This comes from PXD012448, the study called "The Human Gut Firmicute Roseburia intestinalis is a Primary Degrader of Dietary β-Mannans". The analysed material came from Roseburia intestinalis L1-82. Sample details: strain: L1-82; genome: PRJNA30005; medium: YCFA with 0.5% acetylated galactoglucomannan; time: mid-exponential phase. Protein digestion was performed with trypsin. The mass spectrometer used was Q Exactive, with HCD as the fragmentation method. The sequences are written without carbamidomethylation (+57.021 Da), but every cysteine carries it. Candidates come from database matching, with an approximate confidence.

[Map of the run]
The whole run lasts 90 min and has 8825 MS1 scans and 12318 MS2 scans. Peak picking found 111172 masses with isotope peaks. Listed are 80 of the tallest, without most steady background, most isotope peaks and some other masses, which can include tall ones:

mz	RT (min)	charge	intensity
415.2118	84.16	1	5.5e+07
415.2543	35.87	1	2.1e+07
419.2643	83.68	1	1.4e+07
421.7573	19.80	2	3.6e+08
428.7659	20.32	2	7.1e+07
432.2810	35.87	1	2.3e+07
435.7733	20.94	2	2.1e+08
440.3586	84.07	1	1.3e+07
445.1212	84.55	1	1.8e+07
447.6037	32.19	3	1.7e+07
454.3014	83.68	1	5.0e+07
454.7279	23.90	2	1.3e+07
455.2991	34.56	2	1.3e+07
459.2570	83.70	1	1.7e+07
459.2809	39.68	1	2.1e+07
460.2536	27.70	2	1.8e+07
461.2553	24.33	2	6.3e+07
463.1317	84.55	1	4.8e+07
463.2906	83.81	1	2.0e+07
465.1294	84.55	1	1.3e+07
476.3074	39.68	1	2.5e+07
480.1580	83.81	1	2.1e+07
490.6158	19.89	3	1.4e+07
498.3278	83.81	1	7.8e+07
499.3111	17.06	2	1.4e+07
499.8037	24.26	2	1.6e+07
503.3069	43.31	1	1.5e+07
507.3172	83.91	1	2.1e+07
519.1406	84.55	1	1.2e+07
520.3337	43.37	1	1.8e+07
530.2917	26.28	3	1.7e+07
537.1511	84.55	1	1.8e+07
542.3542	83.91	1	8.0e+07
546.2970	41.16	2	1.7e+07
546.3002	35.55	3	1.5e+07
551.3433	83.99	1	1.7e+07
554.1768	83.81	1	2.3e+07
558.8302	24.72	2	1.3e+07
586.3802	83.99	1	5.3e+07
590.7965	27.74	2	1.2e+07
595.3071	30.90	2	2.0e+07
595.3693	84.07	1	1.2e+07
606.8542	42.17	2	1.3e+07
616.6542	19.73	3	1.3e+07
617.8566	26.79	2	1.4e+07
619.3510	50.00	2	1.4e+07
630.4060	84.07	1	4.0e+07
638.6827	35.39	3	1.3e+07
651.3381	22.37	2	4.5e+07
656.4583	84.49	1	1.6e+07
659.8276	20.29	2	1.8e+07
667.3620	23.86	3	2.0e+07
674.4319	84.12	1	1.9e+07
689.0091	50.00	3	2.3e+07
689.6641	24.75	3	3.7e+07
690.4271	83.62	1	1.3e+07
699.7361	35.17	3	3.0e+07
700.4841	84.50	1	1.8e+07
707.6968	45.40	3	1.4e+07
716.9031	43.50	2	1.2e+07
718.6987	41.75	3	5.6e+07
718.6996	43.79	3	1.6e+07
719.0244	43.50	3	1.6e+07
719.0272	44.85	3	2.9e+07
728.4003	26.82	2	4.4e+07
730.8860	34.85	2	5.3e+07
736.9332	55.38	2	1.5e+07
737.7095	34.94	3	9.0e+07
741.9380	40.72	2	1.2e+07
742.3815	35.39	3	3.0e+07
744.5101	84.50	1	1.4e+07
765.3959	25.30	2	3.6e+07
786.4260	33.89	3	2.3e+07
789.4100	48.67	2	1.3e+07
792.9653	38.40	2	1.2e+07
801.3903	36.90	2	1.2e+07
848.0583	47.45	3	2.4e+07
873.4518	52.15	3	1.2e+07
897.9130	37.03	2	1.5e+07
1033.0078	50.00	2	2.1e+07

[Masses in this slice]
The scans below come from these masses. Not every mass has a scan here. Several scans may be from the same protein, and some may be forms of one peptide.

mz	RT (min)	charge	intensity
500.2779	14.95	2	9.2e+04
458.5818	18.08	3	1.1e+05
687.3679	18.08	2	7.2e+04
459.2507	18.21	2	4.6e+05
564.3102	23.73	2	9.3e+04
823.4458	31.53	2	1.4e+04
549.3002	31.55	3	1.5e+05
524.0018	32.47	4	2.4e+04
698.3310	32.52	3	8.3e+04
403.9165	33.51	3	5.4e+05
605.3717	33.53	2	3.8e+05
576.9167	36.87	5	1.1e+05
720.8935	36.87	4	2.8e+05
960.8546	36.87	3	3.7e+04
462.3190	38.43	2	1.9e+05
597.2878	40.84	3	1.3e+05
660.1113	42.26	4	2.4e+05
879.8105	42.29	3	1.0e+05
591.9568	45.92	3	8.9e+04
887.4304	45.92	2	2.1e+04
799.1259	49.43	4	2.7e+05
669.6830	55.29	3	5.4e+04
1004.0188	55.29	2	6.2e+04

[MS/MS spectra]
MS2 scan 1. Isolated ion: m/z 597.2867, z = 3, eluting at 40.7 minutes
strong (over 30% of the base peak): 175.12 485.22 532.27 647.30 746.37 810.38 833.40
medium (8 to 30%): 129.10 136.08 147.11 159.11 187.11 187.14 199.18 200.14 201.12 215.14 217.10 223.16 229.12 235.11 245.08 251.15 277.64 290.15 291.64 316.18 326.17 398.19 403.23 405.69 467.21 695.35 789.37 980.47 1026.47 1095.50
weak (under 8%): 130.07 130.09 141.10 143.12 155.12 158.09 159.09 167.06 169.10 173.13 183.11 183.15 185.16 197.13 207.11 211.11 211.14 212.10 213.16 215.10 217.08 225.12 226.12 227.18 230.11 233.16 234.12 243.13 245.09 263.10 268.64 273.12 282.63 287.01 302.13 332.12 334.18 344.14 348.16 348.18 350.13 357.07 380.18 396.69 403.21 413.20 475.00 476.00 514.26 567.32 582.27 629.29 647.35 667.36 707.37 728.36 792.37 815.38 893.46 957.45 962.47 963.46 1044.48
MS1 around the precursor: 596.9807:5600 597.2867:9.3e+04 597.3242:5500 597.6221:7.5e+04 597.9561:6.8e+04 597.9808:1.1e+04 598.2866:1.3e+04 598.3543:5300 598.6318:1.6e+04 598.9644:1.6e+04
Ion assignments:
y1+ +R: 175.12
y2+ +D: 290.15
y3+ +L: 403.23
y4+ +E: 532.27
y5+ +D: 647.30
y6+ +V: 746.37
y7+ +S: 833.40
y8+ +F: 980.47
y9+ +D: 1095.50
b2+ +HL: 251.15
b3+ +M(+15.99): 398.19
b4+ +S: 485.22
b5+ +P: 582.27
b5++: 291.64
b6+ +L: 695.35
b6++: 348.18
b7+ +D: 810.38
b7++: 405.69
b8+ +F: 957.45
b9+ +S: 1044.48
y1-NH3+: 158.09
y2-NH3+: 273.12
y4-H2O+: 514.26
y5-H2O+: 629.29
y6-H2O+: 728.36
y7-H2O+: 815.38
b3-CH4SO+: 334.18
b3-H2O+: 380.18
b4-H2O+: 467.21
b5-H2O++: 282.63
b7-H2O+: 792.37
b7-H2O++: 396.69
b9-H2O+: 1026.47
a2+: 223.16
a6+: 667.36
int(SV-CO): 159.11
int(SV-H2O): 169.10
int(PL-CO): 183.15
int(SV): 187.11
int(LD-CO): 201.12
int(FS-CO): 207.11
int(PL): 211.14
int(VD): 215.10
int(EL-CO): 215.14
int(DE-CO): 217.08
int(FS-H2O): 217.10
int(EL-H2O): 225.12
int(LD): 229.12
int(FS): 235.11
int(EL): 243.13
int(DE): 245.08
int(DF): 263.10
int(SVD): 302.13
int(PLD): 326.17
int(DFS-H2O): 332.12
int(VDE): 344.14
int(LM(+15.99)S): 348.16
int(DFS): 350.13
int(SPLD): 413.20
Interpretation: HLM(+15.99)SPLDFSVDELDR, confident
Protein: Aspartate carbamoyltransferase (pyrB, A0AAQ2UB41)

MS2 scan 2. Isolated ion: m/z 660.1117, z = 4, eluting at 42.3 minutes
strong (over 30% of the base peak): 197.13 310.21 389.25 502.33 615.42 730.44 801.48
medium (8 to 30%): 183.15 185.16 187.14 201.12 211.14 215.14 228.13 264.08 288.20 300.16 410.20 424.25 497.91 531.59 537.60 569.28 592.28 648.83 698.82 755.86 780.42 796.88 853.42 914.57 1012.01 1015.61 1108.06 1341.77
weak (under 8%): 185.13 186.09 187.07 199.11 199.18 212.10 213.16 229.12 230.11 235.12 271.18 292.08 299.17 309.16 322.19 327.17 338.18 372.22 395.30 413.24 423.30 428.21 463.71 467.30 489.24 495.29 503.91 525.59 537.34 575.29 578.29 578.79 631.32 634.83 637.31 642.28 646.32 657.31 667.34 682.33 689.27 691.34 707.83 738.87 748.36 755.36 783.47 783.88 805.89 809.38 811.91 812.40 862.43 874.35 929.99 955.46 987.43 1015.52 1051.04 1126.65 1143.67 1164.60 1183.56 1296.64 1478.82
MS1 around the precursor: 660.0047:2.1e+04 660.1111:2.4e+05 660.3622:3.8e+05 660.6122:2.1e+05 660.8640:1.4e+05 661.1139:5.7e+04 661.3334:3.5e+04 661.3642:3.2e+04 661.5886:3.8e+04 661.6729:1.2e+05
Ion assignments:
y2+ +IR: 288.20
y3+ +T: 389.25
y4+ +L: 502.33
y5+ +L: 615.42
y6+ +D: 730.44
y7+ +A: 801.48
y8+ +L: 914.57
y9+ +T: 1015.61
y10+ +Q: 1143.67
y12+ +PT: 1341.77
y13+ +H: 1478.82
y19++: 1015.52
y20++ +A: 1051.04
y21++ +N: 1108.06
y22++ +I: 1164.60
b2+ +IP: 211.14
b3+ +V: 310.21
b4+ +I: 423.30
b5+ +N: 537.34
b8+ +AGD: 780.42
b13+: 1296.64
b13++: 648.83
b16++ +PTQ: 811.91
b17++ +T: 862.43
b17+++: 575.29
b20++ +LAD: 1012.01
y2-NH3+: 271.18
y3-NH3+: 372.22
y7-H2O+: 783.47
y10-NH3+: 1126.65
b15-H2O++: 738.87
b17-H2O++: 853.42
a2+: 183.15
a4+: 395.30
int(LA): 185.13
int(VI-CO): 185.16
int(NA): 186.09
int(AD): 187.07
int(TL-CO): 187.14
int(PV): 197.13
int(PT): 199.11
int(DL-CO): 201.12
int(TQ-H2O): 212.10
int(VI): 213.16
int(TL): 215.14
int(IN): 228.13
int(DL): 229.12
int(TQ): 230.11
int(HP): 235.12
int(INA): 299.17
int(LAD): 300.16
int(PTQ-H2O): 309.16
int(PTQ): 327.17
int(LADL): 413.24
int(PVIN): 424.25
int(PTQT): 428.21
int(PVINA): 495.29
b16++ 13C: 812.40
Interpretation: IPVINAGDGGHQHPTQTLADLLTIR, confident
Protein: Aspartate carbamoyltransferase (pyrB, A0AAQ2UB41)

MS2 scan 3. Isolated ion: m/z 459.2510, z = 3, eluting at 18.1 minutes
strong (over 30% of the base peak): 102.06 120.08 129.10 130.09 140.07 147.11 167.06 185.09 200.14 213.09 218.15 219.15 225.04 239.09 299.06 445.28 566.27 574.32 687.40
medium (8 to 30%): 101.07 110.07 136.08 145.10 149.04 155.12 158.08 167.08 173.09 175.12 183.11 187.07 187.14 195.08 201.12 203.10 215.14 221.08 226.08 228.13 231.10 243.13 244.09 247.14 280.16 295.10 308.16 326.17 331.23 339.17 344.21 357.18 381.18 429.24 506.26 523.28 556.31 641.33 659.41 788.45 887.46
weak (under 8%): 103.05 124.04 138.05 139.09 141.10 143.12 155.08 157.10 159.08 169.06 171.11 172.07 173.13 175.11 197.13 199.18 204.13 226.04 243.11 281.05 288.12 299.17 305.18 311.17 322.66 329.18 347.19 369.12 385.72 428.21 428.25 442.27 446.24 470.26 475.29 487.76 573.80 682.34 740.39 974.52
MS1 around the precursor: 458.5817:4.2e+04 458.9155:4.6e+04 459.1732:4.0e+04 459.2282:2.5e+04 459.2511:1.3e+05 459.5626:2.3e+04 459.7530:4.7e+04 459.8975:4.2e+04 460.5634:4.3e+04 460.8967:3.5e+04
Ion assignments:
y1+ +K: 147.11
y3+ +AE: 347.19
y4+ +K: 475.29
y6+ +AL: 659.41
y7+ +E: 788.45
y9+ +DA: 974.52
y9++: 487.76
y10++ +A: 523.28
y11++ +T: 573.80
b2+ +NL: 228.13
b3+ +T: 329.18
y1-H2O+: 129.10
y1-NH3+: 130.09
y7-H2O++: 385.72
b3-H2O+: 311.17
a2+: 200.14
imm(E): 102.06
Interpretation: NLTADAEALKAEK as its M+2 isotope, probable
Protein: Mu-Gam protein, DNA end protection (RIL182_02279, C7GC36)

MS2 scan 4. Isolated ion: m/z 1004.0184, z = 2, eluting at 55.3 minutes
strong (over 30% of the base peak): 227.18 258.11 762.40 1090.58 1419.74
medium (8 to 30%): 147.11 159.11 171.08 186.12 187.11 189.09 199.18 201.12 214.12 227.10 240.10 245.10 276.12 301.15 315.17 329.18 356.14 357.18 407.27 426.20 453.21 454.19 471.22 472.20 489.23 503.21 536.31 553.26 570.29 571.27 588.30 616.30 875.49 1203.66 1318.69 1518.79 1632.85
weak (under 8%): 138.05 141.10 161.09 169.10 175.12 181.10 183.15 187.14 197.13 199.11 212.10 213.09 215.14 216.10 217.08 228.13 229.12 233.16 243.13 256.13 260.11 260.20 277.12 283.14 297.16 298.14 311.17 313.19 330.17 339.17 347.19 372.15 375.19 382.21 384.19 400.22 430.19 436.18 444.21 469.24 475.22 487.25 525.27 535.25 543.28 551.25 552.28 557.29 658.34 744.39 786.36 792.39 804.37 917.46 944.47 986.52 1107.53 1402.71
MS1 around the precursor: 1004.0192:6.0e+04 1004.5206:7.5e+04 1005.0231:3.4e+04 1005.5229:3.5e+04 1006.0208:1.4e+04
Ion assignments:
y1+ +K: 147.11
y2+ +L: 260.20
y3+ +F: 407.27
y4+ +E: 536.31
y6+ +PE: 762.40
y7+ +L: 875.49
y9+ +SQ: 1090.58
y10+ +I: 1203.66
y11+ +D: 1318.69
y12+ +T: 1419.74
y13+ +V: 1518.79
y14+ +N: 1632.85
b2+ +TS: 189.09
b3+ +S: 276.12
b4+ +V: 375.19
b5+ +N: 489.23
b6+ +V: 588.30
b8+ +TD: 804.37
b9+ +I: 917.46
y6-H2O+: 744.39
y8-NH3+: 986.52
y12-NH3+: 1402.71
b2-H2O+: 171.08
b3-H2O+: 258.11
b4-H2O+: 357.18
b5-H2O+: 471.22
b5-NH3+: 472.20
b6-H2O+: 570.29
b6-NH3+: 571.27
b8-H2O+: 786.36
a2+: 161.09
a4+: 347.19
int(SV-CO): 159.11
int(SV-H2O): 169.10
int(VN-CO): 186.12
int(SV): 187.11
int(PE-CO): 199.11
int(VT): 201.12
int(VN): 214.12
int(SQ): 216.10
int(TD): 217.08
int(PE): 227.10
int(DI): 229.12
int(EF): 277.12
int(SVN-H2O): 283.14
int(NVT-H2O): 297.16
int(SVN): 301.15
int(ISQ-H2O): 311.17
int(VNV): 313.19
int(NVT): 315.17
int(ISQ): 329.18
int(TDI): 330.17
int(PEE): 356.14
int(SVNV): 400.22
int(NVTD): 430.19
int(DISQ): 444.21
int(PEEF): 503.21
int(PEEFL): 616.30
Interpretation: TSSVNVTDISQLPEEFLK, confident
Protein: Mu-Gam protein, DNA end protection (RIL182_02279, C7GC36)

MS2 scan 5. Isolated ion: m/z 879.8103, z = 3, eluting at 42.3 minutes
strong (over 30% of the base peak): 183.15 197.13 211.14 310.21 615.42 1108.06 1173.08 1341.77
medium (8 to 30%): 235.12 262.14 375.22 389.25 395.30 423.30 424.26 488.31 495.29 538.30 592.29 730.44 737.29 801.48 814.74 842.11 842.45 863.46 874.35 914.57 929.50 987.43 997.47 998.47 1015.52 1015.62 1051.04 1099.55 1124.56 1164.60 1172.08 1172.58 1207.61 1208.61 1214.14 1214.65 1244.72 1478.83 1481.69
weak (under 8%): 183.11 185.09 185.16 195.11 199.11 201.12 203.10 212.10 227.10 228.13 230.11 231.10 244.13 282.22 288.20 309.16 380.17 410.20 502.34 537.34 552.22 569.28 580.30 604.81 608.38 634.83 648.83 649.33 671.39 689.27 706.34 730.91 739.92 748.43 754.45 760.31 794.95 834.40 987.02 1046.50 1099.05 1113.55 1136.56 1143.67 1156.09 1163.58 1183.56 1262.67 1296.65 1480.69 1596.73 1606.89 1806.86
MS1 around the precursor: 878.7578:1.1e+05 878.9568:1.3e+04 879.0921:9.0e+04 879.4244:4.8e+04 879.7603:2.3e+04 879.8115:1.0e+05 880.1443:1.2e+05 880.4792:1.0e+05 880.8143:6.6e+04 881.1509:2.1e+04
The same neutral mass as scan 2, at another charge and at about the same time. The peaks in common include scan 2's y9+, y10+, y12+, y13+, y19++, y20++, y21++ and y22++.
Ion assignments:
y2+ +IR: 288.20
y3+ +T: 389.25
y4+ +L: 502.34
y5+ +L: 615.42
y6+ +D: 730.44
y7+ +A: 801.48
y8+ +L: 914.57
y9+ +T: 1015.62
y10+ +Q: 1143.67
y11+ +T: 1244.72
y12+ +P: 1341.77
y12++: 671.39
y13+ +H: 1478.83
y13++: 739.92
y14+ +Q: 1606.89
y17++ +GGH: 929.50
y18++ +D: 987.02
y19++ +G: 1015.52
y20++ +A: 1051.04
y21++ +N: 1108.06
y22++ +I: 1164.60
y23++ +V: 1214.14
y24++ +P: 1262.67
y24+++: 842.11
b2+ +IP: 211.14
b3+ +V: 310.21
b4+ +I: 423.30
b5+ +N: 537.34
b6+ +A: 608.38
b12++: 580.30
b13+ +H: 1296.65
b13++: 648.83
y13-H2O++: 730.91
y14-H2O++: 794.95
y21-NH3++: 1099.55
y22-NH3++: 1156.09
a2+: 183.15
a3+: 282.22
a4+: 395.30
int(PV): 197.13
int(PT): 199.11
int(TQ-H2O): 212.10
int(IN): 228.13
int(TQ): 230.11
int(HP): 235.12
int(GGHQ): 380.17
int(PVIN): 424.26
int(PVINA): 495.29
b13++ 13C: 649.33
y24+++ 13C: 842.45
y23++ 13C: 1214.65
Interpretation: IPVINAGDGGHQHPTQTLADLLTIR, confident
Protein: Aspartate carbamoyltransferase (pyrB, A0AAQ2UB41)

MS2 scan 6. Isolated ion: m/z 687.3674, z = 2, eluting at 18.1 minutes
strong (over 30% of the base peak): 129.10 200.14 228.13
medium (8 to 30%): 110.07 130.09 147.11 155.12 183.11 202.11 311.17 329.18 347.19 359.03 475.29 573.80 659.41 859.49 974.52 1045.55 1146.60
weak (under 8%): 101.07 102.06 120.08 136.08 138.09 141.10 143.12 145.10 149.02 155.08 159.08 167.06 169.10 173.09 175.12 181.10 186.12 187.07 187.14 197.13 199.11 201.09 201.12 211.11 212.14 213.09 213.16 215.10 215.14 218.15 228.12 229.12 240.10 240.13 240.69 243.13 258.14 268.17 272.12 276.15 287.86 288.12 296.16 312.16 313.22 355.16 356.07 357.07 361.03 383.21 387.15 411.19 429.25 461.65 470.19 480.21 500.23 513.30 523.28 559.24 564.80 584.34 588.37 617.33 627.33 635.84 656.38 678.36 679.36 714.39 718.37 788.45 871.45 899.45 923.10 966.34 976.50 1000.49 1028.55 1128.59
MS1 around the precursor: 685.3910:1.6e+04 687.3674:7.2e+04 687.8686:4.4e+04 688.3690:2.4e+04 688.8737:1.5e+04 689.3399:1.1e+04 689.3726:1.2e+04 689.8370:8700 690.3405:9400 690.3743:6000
Ion assignments:
y1+ +K: 147.11
y2+ +E: 276.15
y3+ +A: 347.19
y4+ +K: 475.29
y5+ +L: 588.37
y6+ +A: 659.41
y7+ +E: 788.45
y8+ +A: 859.49
y9+ +D: 974.52
y10+ +A: 1045.55
y10++: 523.28
y11+ +T: 1146.60
y11++: 573.80
b2+ +NL: 228.13
b3+ +T: 329.18
b9+: 899.45
y1-H2O+: 129.10
y1-NH3+: 130.09
y2-H2O+: 258.14
y11-H2O+: 1128.59
y11-H2O++: 564.80
b2-NH3+: 211.11
b3-H2O+: 311.17
b3-NH3+: 312.16
a2+: 200.14
a9+: 871.45
precursor-H2O++: 678.36
int(TA-CO): 145.10
int(TA-H2O): 155.08
int(AD-CO): 159.08
int(TA): 173.09
int(AD): 187.07
int(LT-CO): 187.14
int(LT-H2O): 197.13
int(AE): 201.09
int(LT): 215.14
int(AEA): 272.12
int(TAD): 288.12
int(ALK): 313.22
int(ADAE): 387.15
imm(E): 102.06
Interpretation: NLTADAEALKAEK, confident
Protein: Mu-Gam protein, DNA end protection (RIL182_02279, C7GC36)

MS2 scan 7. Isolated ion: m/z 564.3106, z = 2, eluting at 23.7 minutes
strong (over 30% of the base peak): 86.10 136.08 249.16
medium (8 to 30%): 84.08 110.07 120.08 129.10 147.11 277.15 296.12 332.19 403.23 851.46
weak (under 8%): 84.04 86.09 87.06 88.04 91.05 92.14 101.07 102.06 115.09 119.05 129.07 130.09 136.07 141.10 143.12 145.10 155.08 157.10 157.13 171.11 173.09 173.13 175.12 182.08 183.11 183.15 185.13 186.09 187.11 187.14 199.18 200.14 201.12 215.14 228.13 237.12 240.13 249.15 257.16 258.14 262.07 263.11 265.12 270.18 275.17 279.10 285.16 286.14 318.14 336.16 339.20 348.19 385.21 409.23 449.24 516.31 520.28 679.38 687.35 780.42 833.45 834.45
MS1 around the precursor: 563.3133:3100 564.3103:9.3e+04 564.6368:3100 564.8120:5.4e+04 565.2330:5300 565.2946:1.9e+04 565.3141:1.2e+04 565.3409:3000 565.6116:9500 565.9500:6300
Ion assignments:
y1+ +K: 147.11
y2+ +Q: 275.17
y3+ +G: 332.19
y4+ +A: 403.23
y5+ +L: 516.31
y6+ +Y: 679.38
y7+ +T: 780.42
y8+ +A: 851.46
b2+ +YL: 277.15
b3+ +A: 348.19
b4+ +T: 449.24
y1-H2O+: 129.10
y1-NH3+: 130.09
y2-H2O+: 257.16
y2-NH3+: 258.14
y8-H2O+: 833.45
a2+: 249.16
int(AG): 129.07
int(AT-CO): 145.10
int(AT-H2O): 155.08
int(LA-CO): 157.13
int(AT): 173.09
int(LA): 185.13
int(GQ): 186.09
int(TY-CO): 237.12
int(TY): 265.12
int(ATY-H2O): 318.14
int(ATY): 336.16
imm(Q-NH3): 84.04
imm(K-NH3): 84.08
imm(L/I): 86.10
imm(Q): 101.07
imm(Y): 136.08
Interpretation: YLATYLAGQK, confident
Protein: Mu-Gam protein, DNA end protection (RIL182_02279, C7GC36)

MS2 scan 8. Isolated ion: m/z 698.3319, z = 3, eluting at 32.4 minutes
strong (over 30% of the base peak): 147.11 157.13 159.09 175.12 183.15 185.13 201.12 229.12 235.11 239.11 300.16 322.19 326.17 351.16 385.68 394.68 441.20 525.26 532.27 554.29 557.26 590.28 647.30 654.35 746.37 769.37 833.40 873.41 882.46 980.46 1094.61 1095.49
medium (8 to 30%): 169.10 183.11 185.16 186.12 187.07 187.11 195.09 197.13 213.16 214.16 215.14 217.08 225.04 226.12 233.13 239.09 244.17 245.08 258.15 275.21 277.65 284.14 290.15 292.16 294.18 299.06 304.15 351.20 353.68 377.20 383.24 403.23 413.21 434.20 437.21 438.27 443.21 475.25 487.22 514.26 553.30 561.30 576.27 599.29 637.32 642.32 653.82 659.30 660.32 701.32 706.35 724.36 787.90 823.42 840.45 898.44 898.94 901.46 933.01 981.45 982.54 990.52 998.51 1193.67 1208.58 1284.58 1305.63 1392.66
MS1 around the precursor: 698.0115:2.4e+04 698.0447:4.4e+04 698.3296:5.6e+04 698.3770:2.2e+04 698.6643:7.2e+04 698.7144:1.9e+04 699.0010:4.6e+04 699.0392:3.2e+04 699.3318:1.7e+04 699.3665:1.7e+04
Against scan 1, the neutral mass is about 303.14 Da heavier. The peaks in common include scan 1's y2+, y3+, y4+, y5+, y6+, y7+, y8+ and y9+. Moved by the same mass, divided by the ion's charge: scan 1's b2+ to 554.29 (b4+ here), b3+ to 701.32 (b5+ here), b5++ to 443.21 (b7++ here), b7++ to 557.26 (b9++ here).
Ion assignments:
y1+ +R: 175.12
y2+ +D: 290.15
y3+ +L: 403.23
y4+ +E: 532.27
y5+ +D: 647.30
y6+ +V: 746.37
y7+ +S: 833.40
y8+ +F: 980.46
y9+ +D: 1095.49
y10+ +L: 1208.58
y11+ +P: 1305.63
y12+ +S: 1392.66
b2+ +M(+15.99)R: 304.15
b3+ +H: 441.20
b4+ +L: 554.29
b4++: 277.65
b5+ +M(+15.99): 701.32
b5++: 351.16
b6++ +S: 394.68
b7++ +P: 443.21
b9++ +LD: 557.26
y4-H2O+: 514.26
b3-CH4SO+: 377.20
b5-CH4SO+: 637.32
b6-CH4SO+: 724.36
b6-H2O++: 385.68
b7-H2O++: 434.20
a3+: 413.21
int(PLD): 326.17
Interpretation: M(+15.99)RHLM(+15.99)SPLDFSVDELDR, confident
Protein: Aspartate carbamoyltransferase (pyrB, A0AAQ2UB41)

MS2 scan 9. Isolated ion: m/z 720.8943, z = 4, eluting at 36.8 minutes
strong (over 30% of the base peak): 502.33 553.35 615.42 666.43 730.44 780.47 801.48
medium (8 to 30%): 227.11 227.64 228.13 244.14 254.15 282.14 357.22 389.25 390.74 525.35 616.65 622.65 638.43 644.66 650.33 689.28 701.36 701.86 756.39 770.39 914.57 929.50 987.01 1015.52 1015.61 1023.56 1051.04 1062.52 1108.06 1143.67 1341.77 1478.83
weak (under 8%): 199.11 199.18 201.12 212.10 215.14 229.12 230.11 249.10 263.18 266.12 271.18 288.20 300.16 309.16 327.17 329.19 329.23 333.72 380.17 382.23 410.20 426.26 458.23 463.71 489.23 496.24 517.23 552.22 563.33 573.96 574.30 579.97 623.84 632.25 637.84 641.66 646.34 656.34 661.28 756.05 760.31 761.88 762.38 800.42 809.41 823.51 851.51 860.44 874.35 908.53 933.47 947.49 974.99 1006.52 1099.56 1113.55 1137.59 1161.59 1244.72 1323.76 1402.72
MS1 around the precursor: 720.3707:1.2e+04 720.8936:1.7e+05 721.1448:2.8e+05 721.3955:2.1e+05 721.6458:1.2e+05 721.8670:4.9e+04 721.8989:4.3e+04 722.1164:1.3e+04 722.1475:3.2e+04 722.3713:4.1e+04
Relative to scan 2, this peptide measures about 243.13 Da heavier. The peaks in common include that scan's y8+, y9+, y10+, y12+, y13+, y19++, y20++ and y21++. Moved by the same mass, divided by the ion's charge: scan 2's b3+ to 553.35 (b5+ here), b4+ to 666.43 (b6+ here), b5+ to 780.47 (b7+ here), b8+ to 1023.56 (b10+ here), b13++ to 770.39 (b15++ here).
Ion assignments:
y2+ +IR: 288.20
y3+ +T: 389.25
y4+ +L: 502.33
y5+ +L: 615.42
y6+ +D: 730.44
y7+ +A: 801.48
y8+ +L: 914.57
y9+ +T: 1015.61
y10+ +Q: 1143.67
y11+ +T: 1244.72
y12+ +P: 1341.77
y13+ +H: 1478.83
y17++: 929.50
y18++ +D: 987.01
y19++ +G: 1015.52
y20++ +A: 1051.04
y21++ +N: 1108.06
b2+ +SR: 244.14
b3+ +I: 357.22
b4++ +P: 227.64
b5+ +V: 553.35
b6+ +I: 666.43
b6++: 333.72
b7+ +N: 780.47
b7++: 390.74
b8+ +A: 851.51
b8++: 426.26
b9+ +G: 908.53
b10+ +D: 1023.56
b12+ +GG: 1137.59
b13++ +H: 637.84
b14+ +Q: 1402.72
b14++: 701.86
b15++ +H: 770.39
b17+++ +PT: 579.97
b18++ +Q: 933.47
b18+++: 622.65
b19+++ +T: 656.34
b22+++ +LAD: 756.05
y2-NH3+: 271.18
y10-H2O++: 563.33
y12-H2O+: 1323.76
y21-NH3++: 1099.56
b2-NH3+: 227.11
b7-NH3++: 382.23
b10-NH3+: 1006.52
b15-NH3++: 761.88
b17-H2O++: 860.44
b19-H2O++: 974.99
a3+: 329.23
a5+: 525.35
a6+: 638.43
a8+: 823.51
int(PT): 199.11
int(DL-CO): 201.12
int(TQ-H2O): 212.10
int(TL): 215.14
int(IN): 228.13
int(DL): 229.12
int(TQ): 230.11
int(HQ): 266.12
int(LAD): 300.16
int(PTQ-H2O): 309.16
int(PTQ): 327.17
int(GGHQ): 380.17
b15-NH3++ 13C: 762.38
Interpretation: SRIPVINAGDGGHQHPTQTLADLLTIR, confident
Protein: Aspartate carbamoyltransferase (pyrB, A0AAQ2UB41)

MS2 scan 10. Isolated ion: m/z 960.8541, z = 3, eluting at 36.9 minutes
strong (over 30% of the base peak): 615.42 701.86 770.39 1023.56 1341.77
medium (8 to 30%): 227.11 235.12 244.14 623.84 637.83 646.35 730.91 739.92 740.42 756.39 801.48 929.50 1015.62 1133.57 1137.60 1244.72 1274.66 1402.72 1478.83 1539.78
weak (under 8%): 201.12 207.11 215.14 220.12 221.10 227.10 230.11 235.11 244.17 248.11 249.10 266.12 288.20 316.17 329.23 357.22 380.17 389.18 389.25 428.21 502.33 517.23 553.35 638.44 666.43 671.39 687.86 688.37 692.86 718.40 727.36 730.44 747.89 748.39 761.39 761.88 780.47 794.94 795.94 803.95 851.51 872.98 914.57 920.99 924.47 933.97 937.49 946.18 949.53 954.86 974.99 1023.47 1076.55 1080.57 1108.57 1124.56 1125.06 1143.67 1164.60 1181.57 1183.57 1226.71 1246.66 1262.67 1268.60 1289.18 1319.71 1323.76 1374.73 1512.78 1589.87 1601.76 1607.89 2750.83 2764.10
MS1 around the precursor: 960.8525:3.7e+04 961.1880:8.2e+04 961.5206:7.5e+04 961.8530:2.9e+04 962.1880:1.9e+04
The same neutral mass as scan 9, in a different charge state and at about the same time. Shared peaks include scan 9's y7+, y8+, y9+, y10+, y11+, y12+, y13+ and y17++.
Ion assignments:
y2+ +IR: 288.20
y3+ +T: 389.25
y4+ +L: 502.33
y5+ +L: 615.42
y6+ +D: 730.44
y7+ +A: 801.48
y8+ +L: 914.57
y9+ +T: 1015.62
y10+ +Q: 1143.67
y11+ +T: 1244.72
y12+ +P: 1341.77
y12++: 671.39
y13+ +H: 1478.83
y13++: 739.92
y14++ +Q: 803.95
y17++ +GGH: 929.50
y22++: 1164.60
y24++ +PV: 1262.67
b2+ +SR: 244.14
b3+ +I: 357.22
b5+ +PV: 553.35
b6+ +I: 666.43
b7+ +N: 780.47
b8+ +A: 851.51
b10+ +GD: 1023.56
b11+ +G: 1080.57
b12+ +G: 1137.60
b13+ +H: 1274.66
b13++: 637.83
b14+ +Q: 1402.72
b14++: 701.86
b15+ +H: 1539.78
b15++: 770.39
b22++: 1133.57
b24++ +LL: 1246.66
y11-H2O+: 1226.71
y12-H2O+: 1323.76
y13-H2O++: 730.91
y14-NH3+: 1589.87
y14-H2O++: 794.94
y17-NH3++: 920.99
b2-NH3+: 227.11
b14-H2O++: 692.86
b15-H2O++: 761.39
b15-NH3++: 761.88
b18-H2O++: 924.47
b19-H2O++: 974.99
b22-H2O++: 1124.56
b22-NH3++: 1125.06
a3+: 329.23
a6+: 638.44
a14+: 1374.73
precursor-H2O+++: 954.86
int(TL): 215.14
int(TQ): 230.11
int(HP): 235.12
int(HQ): 266.12
int(GGHQ): 380.17
int(PTQT): 428.21
y13++ 13C: 740.42
Interpretation: SRIPVINAGDGGHQHPTQTLADLLTIR, confident
Protein: Aspartate carbamoyltransferase (pyrB, A0AAQ2UB41)

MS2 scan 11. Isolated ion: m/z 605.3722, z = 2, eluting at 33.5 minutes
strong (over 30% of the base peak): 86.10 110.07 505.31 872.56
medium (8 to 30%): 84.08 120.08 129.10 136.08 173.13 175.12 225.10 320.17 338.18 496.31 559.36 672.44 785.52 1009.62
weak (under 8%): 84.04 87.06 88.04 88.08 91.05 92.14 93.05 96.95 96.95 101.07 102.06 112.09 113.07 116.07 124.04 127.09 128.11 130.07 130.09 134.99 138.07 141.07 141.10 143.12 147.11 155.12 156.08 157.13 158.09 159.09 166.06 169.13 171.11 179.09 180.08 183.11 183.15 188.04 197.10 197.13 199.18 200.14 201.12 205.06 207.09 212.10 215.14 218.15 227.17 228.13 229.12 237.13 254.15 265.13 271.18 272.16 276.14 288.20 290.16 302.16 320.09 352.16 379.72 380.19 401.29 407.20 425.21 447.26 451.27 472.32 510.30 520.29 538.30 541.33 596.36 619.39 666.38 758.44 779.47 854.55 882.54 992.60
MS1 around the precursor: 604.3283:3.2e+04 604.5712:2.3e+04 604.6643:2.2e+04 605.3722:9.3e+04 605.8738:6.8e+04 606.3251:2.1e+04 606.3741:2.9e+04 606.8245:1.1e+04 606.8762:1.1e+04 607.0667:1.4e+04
Ion assignments:
y1+ +R: 175.12
y2+ +I: 288.20
y3+ +L: 401.29
y4+ +A: 472.32
y5+ +S: 559.36
y6+ +I: 672.44
y7+ +L: 785.52
y8+ +S: 872.56
y9+ +H: 1009.62
y9++: 505.31
b2+ +TV: 201.12
b3+ +H: 338.18
b4+ +S: 425.21
b5+ +L: 538.30
y1-NH3+: 158.09
y2-NH3+: 271.18
y8-H2O+: 854.55
y9-NH3+: 992.60
y9-H2O++: 496.31
b2-H2O+: 183.11
b3-H2O+: 320.17
b4-H2O+: 407.20
b5-H2O+: 520.29
a2+: 173.13
a5+: 510.30
precursor-H2O++: 596.36
int(HS-CO): 197.10
int(LI-CO): 199.18
int(HS-H2O): 207.09
int(HS): 225.10
int(LI): 227.17
int(VH): 237.13
int(ISA-H2O): 254.15
int(ISA): 272.16
int(HSLI): 451.27
imm(L/I): 86.10
imm(H): 110.07
imm(R-NH3): 112.09
Interpretation: TVHSLISALIR, confident
Protein: Aspartate carbamoyltransferase (pyrB, A0AAQ2UB41)

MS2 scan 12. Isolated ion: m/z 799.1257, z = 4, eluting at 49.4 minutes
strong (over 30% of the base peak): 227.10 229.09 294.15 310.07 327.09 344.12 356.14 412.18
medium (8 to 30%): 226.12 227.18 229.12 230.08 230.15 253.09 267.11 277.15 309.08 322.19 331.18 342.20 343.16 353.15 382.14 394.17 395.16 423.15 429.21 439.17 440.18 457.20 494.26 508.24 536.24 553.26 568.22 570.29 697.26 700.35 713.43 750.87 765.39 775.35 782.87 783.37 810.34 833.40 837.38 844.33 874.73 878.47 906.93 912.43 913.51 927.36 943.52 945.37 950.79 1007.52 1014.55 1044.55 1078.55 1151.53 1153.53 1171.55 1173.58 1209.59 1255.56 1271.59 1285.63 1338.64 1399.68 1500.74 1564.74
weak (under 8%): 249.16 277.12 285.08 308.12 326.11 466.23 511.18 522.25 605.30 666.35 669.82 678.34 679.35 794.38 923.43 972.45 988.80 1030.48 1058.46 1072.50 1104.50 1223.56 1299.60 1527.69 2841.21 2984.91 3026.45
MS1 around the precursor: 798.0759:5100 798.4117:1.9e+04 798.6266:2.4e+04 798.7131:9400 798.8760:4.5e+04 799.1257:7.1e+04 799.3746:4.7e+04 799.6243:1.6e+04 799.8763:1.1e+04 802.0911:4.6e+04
Ion assignments: nothing assigned
Interpretation: none found

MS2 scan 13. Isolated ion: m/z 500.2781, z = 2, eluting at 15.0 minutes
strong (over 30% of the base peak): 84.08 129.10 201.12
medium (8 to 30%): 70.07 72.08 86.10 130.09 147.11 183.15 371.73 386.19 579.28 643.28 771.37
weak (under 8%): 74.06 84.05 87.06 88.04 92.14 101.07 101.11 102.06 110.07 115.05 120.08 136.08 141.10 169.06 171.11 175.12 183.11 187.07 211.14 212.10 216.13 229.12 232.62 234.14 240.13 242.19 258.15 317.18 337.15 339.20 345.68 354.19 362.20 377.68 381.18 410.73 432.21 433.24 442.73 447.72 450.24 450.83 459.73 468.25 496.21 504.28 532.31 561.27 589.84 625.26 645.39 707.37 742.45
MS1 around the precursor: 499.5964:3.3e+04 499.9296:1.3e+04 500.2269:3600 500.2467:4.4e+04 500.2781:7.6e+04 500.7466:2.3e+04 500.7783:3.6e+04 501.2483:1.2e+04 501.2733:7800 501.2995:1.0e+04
Ion assignments:
y1+ +K: 147.11
y3+ +SQ: 362.20
y4+ +A: 433.24
y5+ +V: 532.31
y6+ +L: 645.39
y7+ +P: 742.45
y7++: 371.73
b2+ +EG: 187.07
b5+ +APL: 468.25
y1-H2O+: 129.10
y1-NH3+: 130.09
y2-NH3+: 258.15
b2-H2O+: 169.06
b4-H2O+: 337.15
b5-H2O+: 450.24
b8-H2O+: 707.37
a1+: 102.06
int(GAPL): 339.20
imm(P): 70.07
imm(V): 72.08
imm(E-H2O): 84.05
imm(K-NH3): 84.08
imm(L/I): 86.10
imm(Q): 101.07
imm(K): 101.11
Interpretation: EGAPLVASQK, confident
Protein: Aspartate carbamoyltransferase (pyrB, A0AAQ2UB41)
Probably co-isolated: DLKFDM(+15.99)SK [z=2] - b2+ 229.12, y2+ 234.14, y3+ 381.18, y4+ 496.21, b4+ 504.28, y5+ 643.28, y6+ 771.37

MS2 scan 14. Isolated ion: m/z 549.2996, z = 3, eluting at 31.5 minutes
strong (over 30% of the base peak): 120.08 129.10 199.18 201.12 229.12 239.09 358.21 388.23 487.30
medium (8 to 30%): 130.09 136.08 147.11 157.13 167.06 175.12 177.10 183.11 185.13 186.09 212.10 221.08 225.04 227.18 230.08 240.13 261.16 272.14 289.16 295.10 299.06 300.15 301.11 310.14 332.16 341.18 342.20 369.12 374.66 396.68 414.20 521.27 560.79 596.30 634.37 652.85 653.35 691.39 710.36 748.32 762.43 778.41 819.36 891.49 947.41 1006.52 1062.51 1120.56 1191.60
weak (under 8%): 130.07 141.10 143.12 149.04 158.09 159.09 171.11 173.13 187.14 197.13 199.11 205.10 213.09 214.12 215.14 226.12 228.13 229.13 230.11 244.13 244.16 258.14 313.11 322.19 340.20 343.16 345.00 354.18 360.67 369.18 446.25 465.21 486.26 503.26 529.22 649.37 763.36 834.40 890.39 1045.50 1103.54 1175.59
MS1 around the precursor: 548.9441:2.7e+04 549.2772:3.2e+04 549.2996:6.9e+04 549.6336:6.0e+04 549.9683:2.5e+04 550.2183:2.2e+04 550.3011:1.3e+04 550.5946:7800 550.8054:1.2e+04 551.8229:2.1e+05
Ion assignments:
y1+ +K: 147.11
y2+ +N: 261.16
y3+ +P: 358.21
y4+ +Y: 521.27
y5+ +K: 649.37
y6+ +E: 778.41
y7+ +I: 891.49
y7++: 446.25
y8+ +D: 1006.52
y9+ +N: 1120.56
y9++: 560.79
y10+ +A: 1191.60
y10++: 596.30
y11++ +L: 652.85
y12++ +D: 710.36
b2+ +LL: 227.18
b3+ +D: 342.20
y1-H2O+: 129.10
y1-NH3+: 130.09
y2-NH3+: 244.13
y3-H2O+: 340.20
y3-NH3+: 341.18
y4-H2O+: 503.26
y9-NH3+: 1103.54
a2+: 199.18
int(DLA): 300.15
int(AND): 301.11
int(NDI): 343.16
int(DLAN): 414.20
int(DIEK): 486.26
imm(Y): 136.08
y11++ 13C: 653.35
Interpretation: LLDLANDIEKYPNK, confident
Protein: Aspartate carbamoyltransferase (pyrB, A0AAQ2UB41)

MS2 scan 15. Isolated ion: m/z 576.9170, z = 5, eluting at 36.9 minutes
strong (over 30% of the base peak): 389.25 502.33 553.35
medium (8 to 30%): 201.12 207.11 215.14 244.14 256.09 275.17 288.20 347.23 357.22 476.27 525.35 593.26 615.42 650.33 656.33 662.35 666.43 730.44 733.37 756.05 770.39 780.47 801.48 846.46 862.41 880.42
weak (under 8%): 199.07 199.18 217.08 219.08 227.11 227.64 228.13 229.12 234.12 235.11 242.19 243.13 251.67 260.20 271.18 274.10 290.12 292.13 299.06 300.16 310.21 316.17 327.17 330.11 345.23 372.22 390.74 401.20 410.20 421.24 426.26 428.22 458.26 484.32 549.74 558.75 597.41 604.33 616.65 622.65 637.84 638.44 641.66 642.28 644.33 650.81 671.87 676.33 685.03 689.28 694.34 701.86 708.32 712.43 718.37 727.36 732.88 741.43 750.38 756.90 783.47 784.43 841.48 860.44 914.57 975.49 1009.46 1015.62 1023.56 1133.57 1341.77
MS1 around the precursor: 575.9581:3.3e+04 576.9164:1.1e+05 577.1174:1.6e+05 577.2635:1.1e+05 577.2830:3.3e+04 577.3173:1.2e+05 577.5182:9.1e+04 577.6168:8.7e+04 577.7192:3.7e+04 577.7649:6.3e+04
The same neutral mass as scan 9, in a different charge state and at about the same time. The peaks in common include that scan's y3+, y4+, y5+, y6+, y7+, y8+, y9+ and y12+.
Ion assignments:
y2+ +IR: 288.20
y3+ +T: 389.25
y4+ +L: 502.33
y4++: 251.67
y5+ +L: 615.42
y6+ +D: 730.44
y7+ +A: 801.48
y8+ +L: 914.57
y9+ +T: 1015.62
y12+ +PTQ: 1341.77
b2+ +SR: 244.14
b3+ +I: 357.22
b4++ +P: 227.64
b5+ +V: 553.35
b6+ +I: 666.43
b7+ +N: 780.47
b7++: 390.74
b8++ +A: 426.26
b10+ +GD: 1023.56
b13++ +GGH: 637.84
b14++ +Q: 701.86
b15++ +H: 770.39
b18+++ +PTQ: 622.65
b19+++ +T: 656.33
b22++ +LAD: 1133.57
b22+++: 756.05
y2-NH3+: 271.18
y3-NH3+: 372.22
y4-H2O+: 484.32
y5-H2O+: 597.41
y6-H2O+: 712.43
y7-H2O+: 783.47
b2-NH3+: 227.11
b17-H2O++: 860.44
b19-NH3++: 975.49
a5+: 525.35
a6+: 638.44
int(DL-CO): 201.12
int(TL): 215.14
int(IN): 228.13
int(DL): 229.12
int(LAD): 300.16
int(IPV): 310.21
int(PTQ): 327.17
int(TLAD): 401.20
int(PTQT): 428.22
Interpretation: SRIPVINAGDGGHQHPTQTLADLLTIR, confident
Protein: Aspartate carbamoyltransferase (pyrB, A0AAQ2UB41)

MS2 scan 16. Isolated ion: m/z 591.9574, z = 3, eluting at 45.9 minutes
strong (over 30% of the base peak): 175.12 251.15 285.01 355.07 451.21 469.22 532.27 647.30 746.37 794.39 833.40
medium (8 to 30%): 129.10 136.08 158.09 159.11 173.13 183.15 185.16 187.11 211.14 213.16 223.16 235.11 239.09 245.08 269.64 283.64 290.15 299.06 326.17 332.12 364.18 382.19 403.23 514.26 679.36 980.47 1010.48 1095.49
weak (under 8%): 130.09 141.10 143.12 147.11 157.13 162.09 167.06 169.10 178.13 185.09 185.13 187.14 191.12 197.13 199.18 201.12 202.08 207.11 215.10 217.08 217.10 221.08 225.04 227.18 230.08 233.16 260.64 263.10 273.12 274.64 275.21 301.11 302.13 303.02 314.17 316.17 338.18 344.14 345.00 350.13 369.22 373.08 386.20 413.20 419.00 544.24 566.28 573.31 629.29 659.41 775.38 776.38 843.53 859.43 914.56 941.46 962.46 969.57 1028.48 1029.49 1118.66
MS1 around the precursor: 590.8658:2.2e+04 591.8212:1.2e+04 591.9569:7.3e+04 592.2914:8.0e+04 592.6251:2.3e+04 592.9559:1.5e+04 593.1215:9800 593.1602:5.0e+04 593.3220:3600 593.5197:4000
Compared with scan 1, this peptide measures about 15.99 Da lighter. The peaks in common include scan 1's y2+, y3+, y4+, y5+, y6+, y7+, y8+ and y9+. Moved by the same mass, divided by the ion's charge: that scan's b3+ to 382.19, b4+ to 469.22, b5+ to 566.28, b5++ to 283.64, b6+ to 679.36.
Ion assignments:
y1+ +R: 175.12
y2+ +D: 290.15
y3+ +L: 403.23
y4+ +E: 532.27
y5+ +D: 647.30
y6+ +V: 746.37
y7+ +S: 833.40
y8+ +F: 980.47
y9+ +D: 1095.49
b2+ +HL: 251.15
b3+ +M: 382.19
b4+ +S: 469.22
b5+ +P: 566.28
b5++: 283.64
b6+ +L: 679.36
b7+ +D: 794.39
b8+ +F: 941.46
b9+ +S: 1028.48
y1-NH3+: 158.09
y2-NH3+: 273.12
y3-NH3+: 386.20
y4-H2O+: 514.26
y5-H2O+: 629.29
y8-H2O+: 962.46
b3-H2O+: 364.18
b4-H2O+: 451.21
b5-H2O++: 274.64
b7-H2O+: 776.38
b9-H2O+: 1010.48
a2+: 223.16
int(SV-CO): 159.11
int(SV-H2O): 169.10
int(PL-CO): 183.15
int(SP): 185.09
int(SV): 187.11
int(FS-CO): 207.11
int(PL): 211.14
int(VD): 215.10
int(DE-CO): 217.08
int(FS-H2O): 217.10
int(FS): 235.11
int(DE): 245.08
int(DF): 263.10
int(SVD): 302.13
int(PLD): 326.17
int(DFS-H2O): 332.12
int(VDE): 344.14
int(DFS): 350.13
int(SPLD): 413.20
b9+ 13C: 1029.49
Interpretation: HLMSPLDFSVDELDR, confident
Protein: Aspartate carbamoyltransferase (pyrB, A0AAQ2UB41)

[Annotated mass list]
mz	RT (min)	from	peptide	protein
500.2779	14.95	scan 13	EGAPLVASQK	pyrB
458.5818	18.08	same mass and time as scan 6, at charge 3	NLTADAEALKAEK	Mu-Gam protein, DNA end protection (C7GC36)
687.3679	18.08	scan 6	NLTADAEALKAEK	Mu-Gam protein, DNA end protection (C7GC36)
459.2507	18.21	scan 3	NLTADAEALKAEK as its M+2 isotope	Mu-Gam protein, DNA end protection (C7GC36)
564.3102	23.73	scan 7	YLATYLAGQK	Mu-Gam protein, DNA end protection (C7GC36)
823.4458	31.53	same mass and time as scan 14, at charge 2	LLDLANDIEKYPNK	pyrB
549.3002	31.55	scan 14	LLDLANDIEKYPNK	pyrB
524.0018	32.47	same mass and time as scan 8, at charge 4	M(+15.99)RHLM(+15.99)SPLDFSVDELDR	pyrB
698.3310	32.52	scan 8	M(+15.99)RHLM(+15.99)SPLDFSVDELDR	pyrB
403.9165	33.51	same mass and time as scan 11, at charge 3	TVHSLISALIR	pyrB
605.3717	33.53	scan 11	TVHSLISALIR	pyrB
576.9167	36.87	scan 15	SRIPVINAGDGGHQHPTQTLADLLTIR	pyrB
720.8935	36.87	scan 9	SRIPVINAGDGGHQHPTQTLADLLTIR	pyrB
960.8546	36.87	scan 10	SRIPVINAGDGGHQHPTQTLADLLTIR	pyrB
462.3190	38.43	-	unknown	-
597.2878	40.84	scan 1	HLM(+15.99)SPLDFSVDELDR	pyrB
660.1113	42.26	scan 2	IPVINAGDGGHQHPTQTLADLLTIR	pyrB
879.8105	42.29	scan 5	IPVINAGDGGHQHPTQTLADLLTIR	pyrB
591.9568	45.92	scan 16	HLMSPLDFSVDELDR	pyrB
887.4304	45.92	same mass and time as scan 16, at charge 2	HLMSPLDFSVDELDR	pyrB
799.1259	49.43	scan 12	unknown	-
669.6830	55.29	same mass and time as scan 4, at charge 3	TSSVNVTDISQLPEEFLK	Mu-Gam protein, DNA end protection (C7GC36)
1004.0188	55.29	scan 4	TSSVNVTDISQLPEEFLK	Mu-Gam protein, DNA end protection (C7GC36)

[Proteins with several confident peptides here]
- Scans 1, 2, 5, 8, 9, 10, 11, 13, 14, 15 and 16: 7 peptides of Aspartate carbamoyltransferase (pyrB, A0AAQ2UB41). These scans cover residues 1-31, 105-141 and 163-173 of its 306 residues.
- Scans 3, 4, 6 and 7: 3 peptides of Mu-Gam protein, DNA end protection (RIL182_02279, C7GC36). These scans cover residues 47-59, 79-88 and 101-118 of its 153 residues.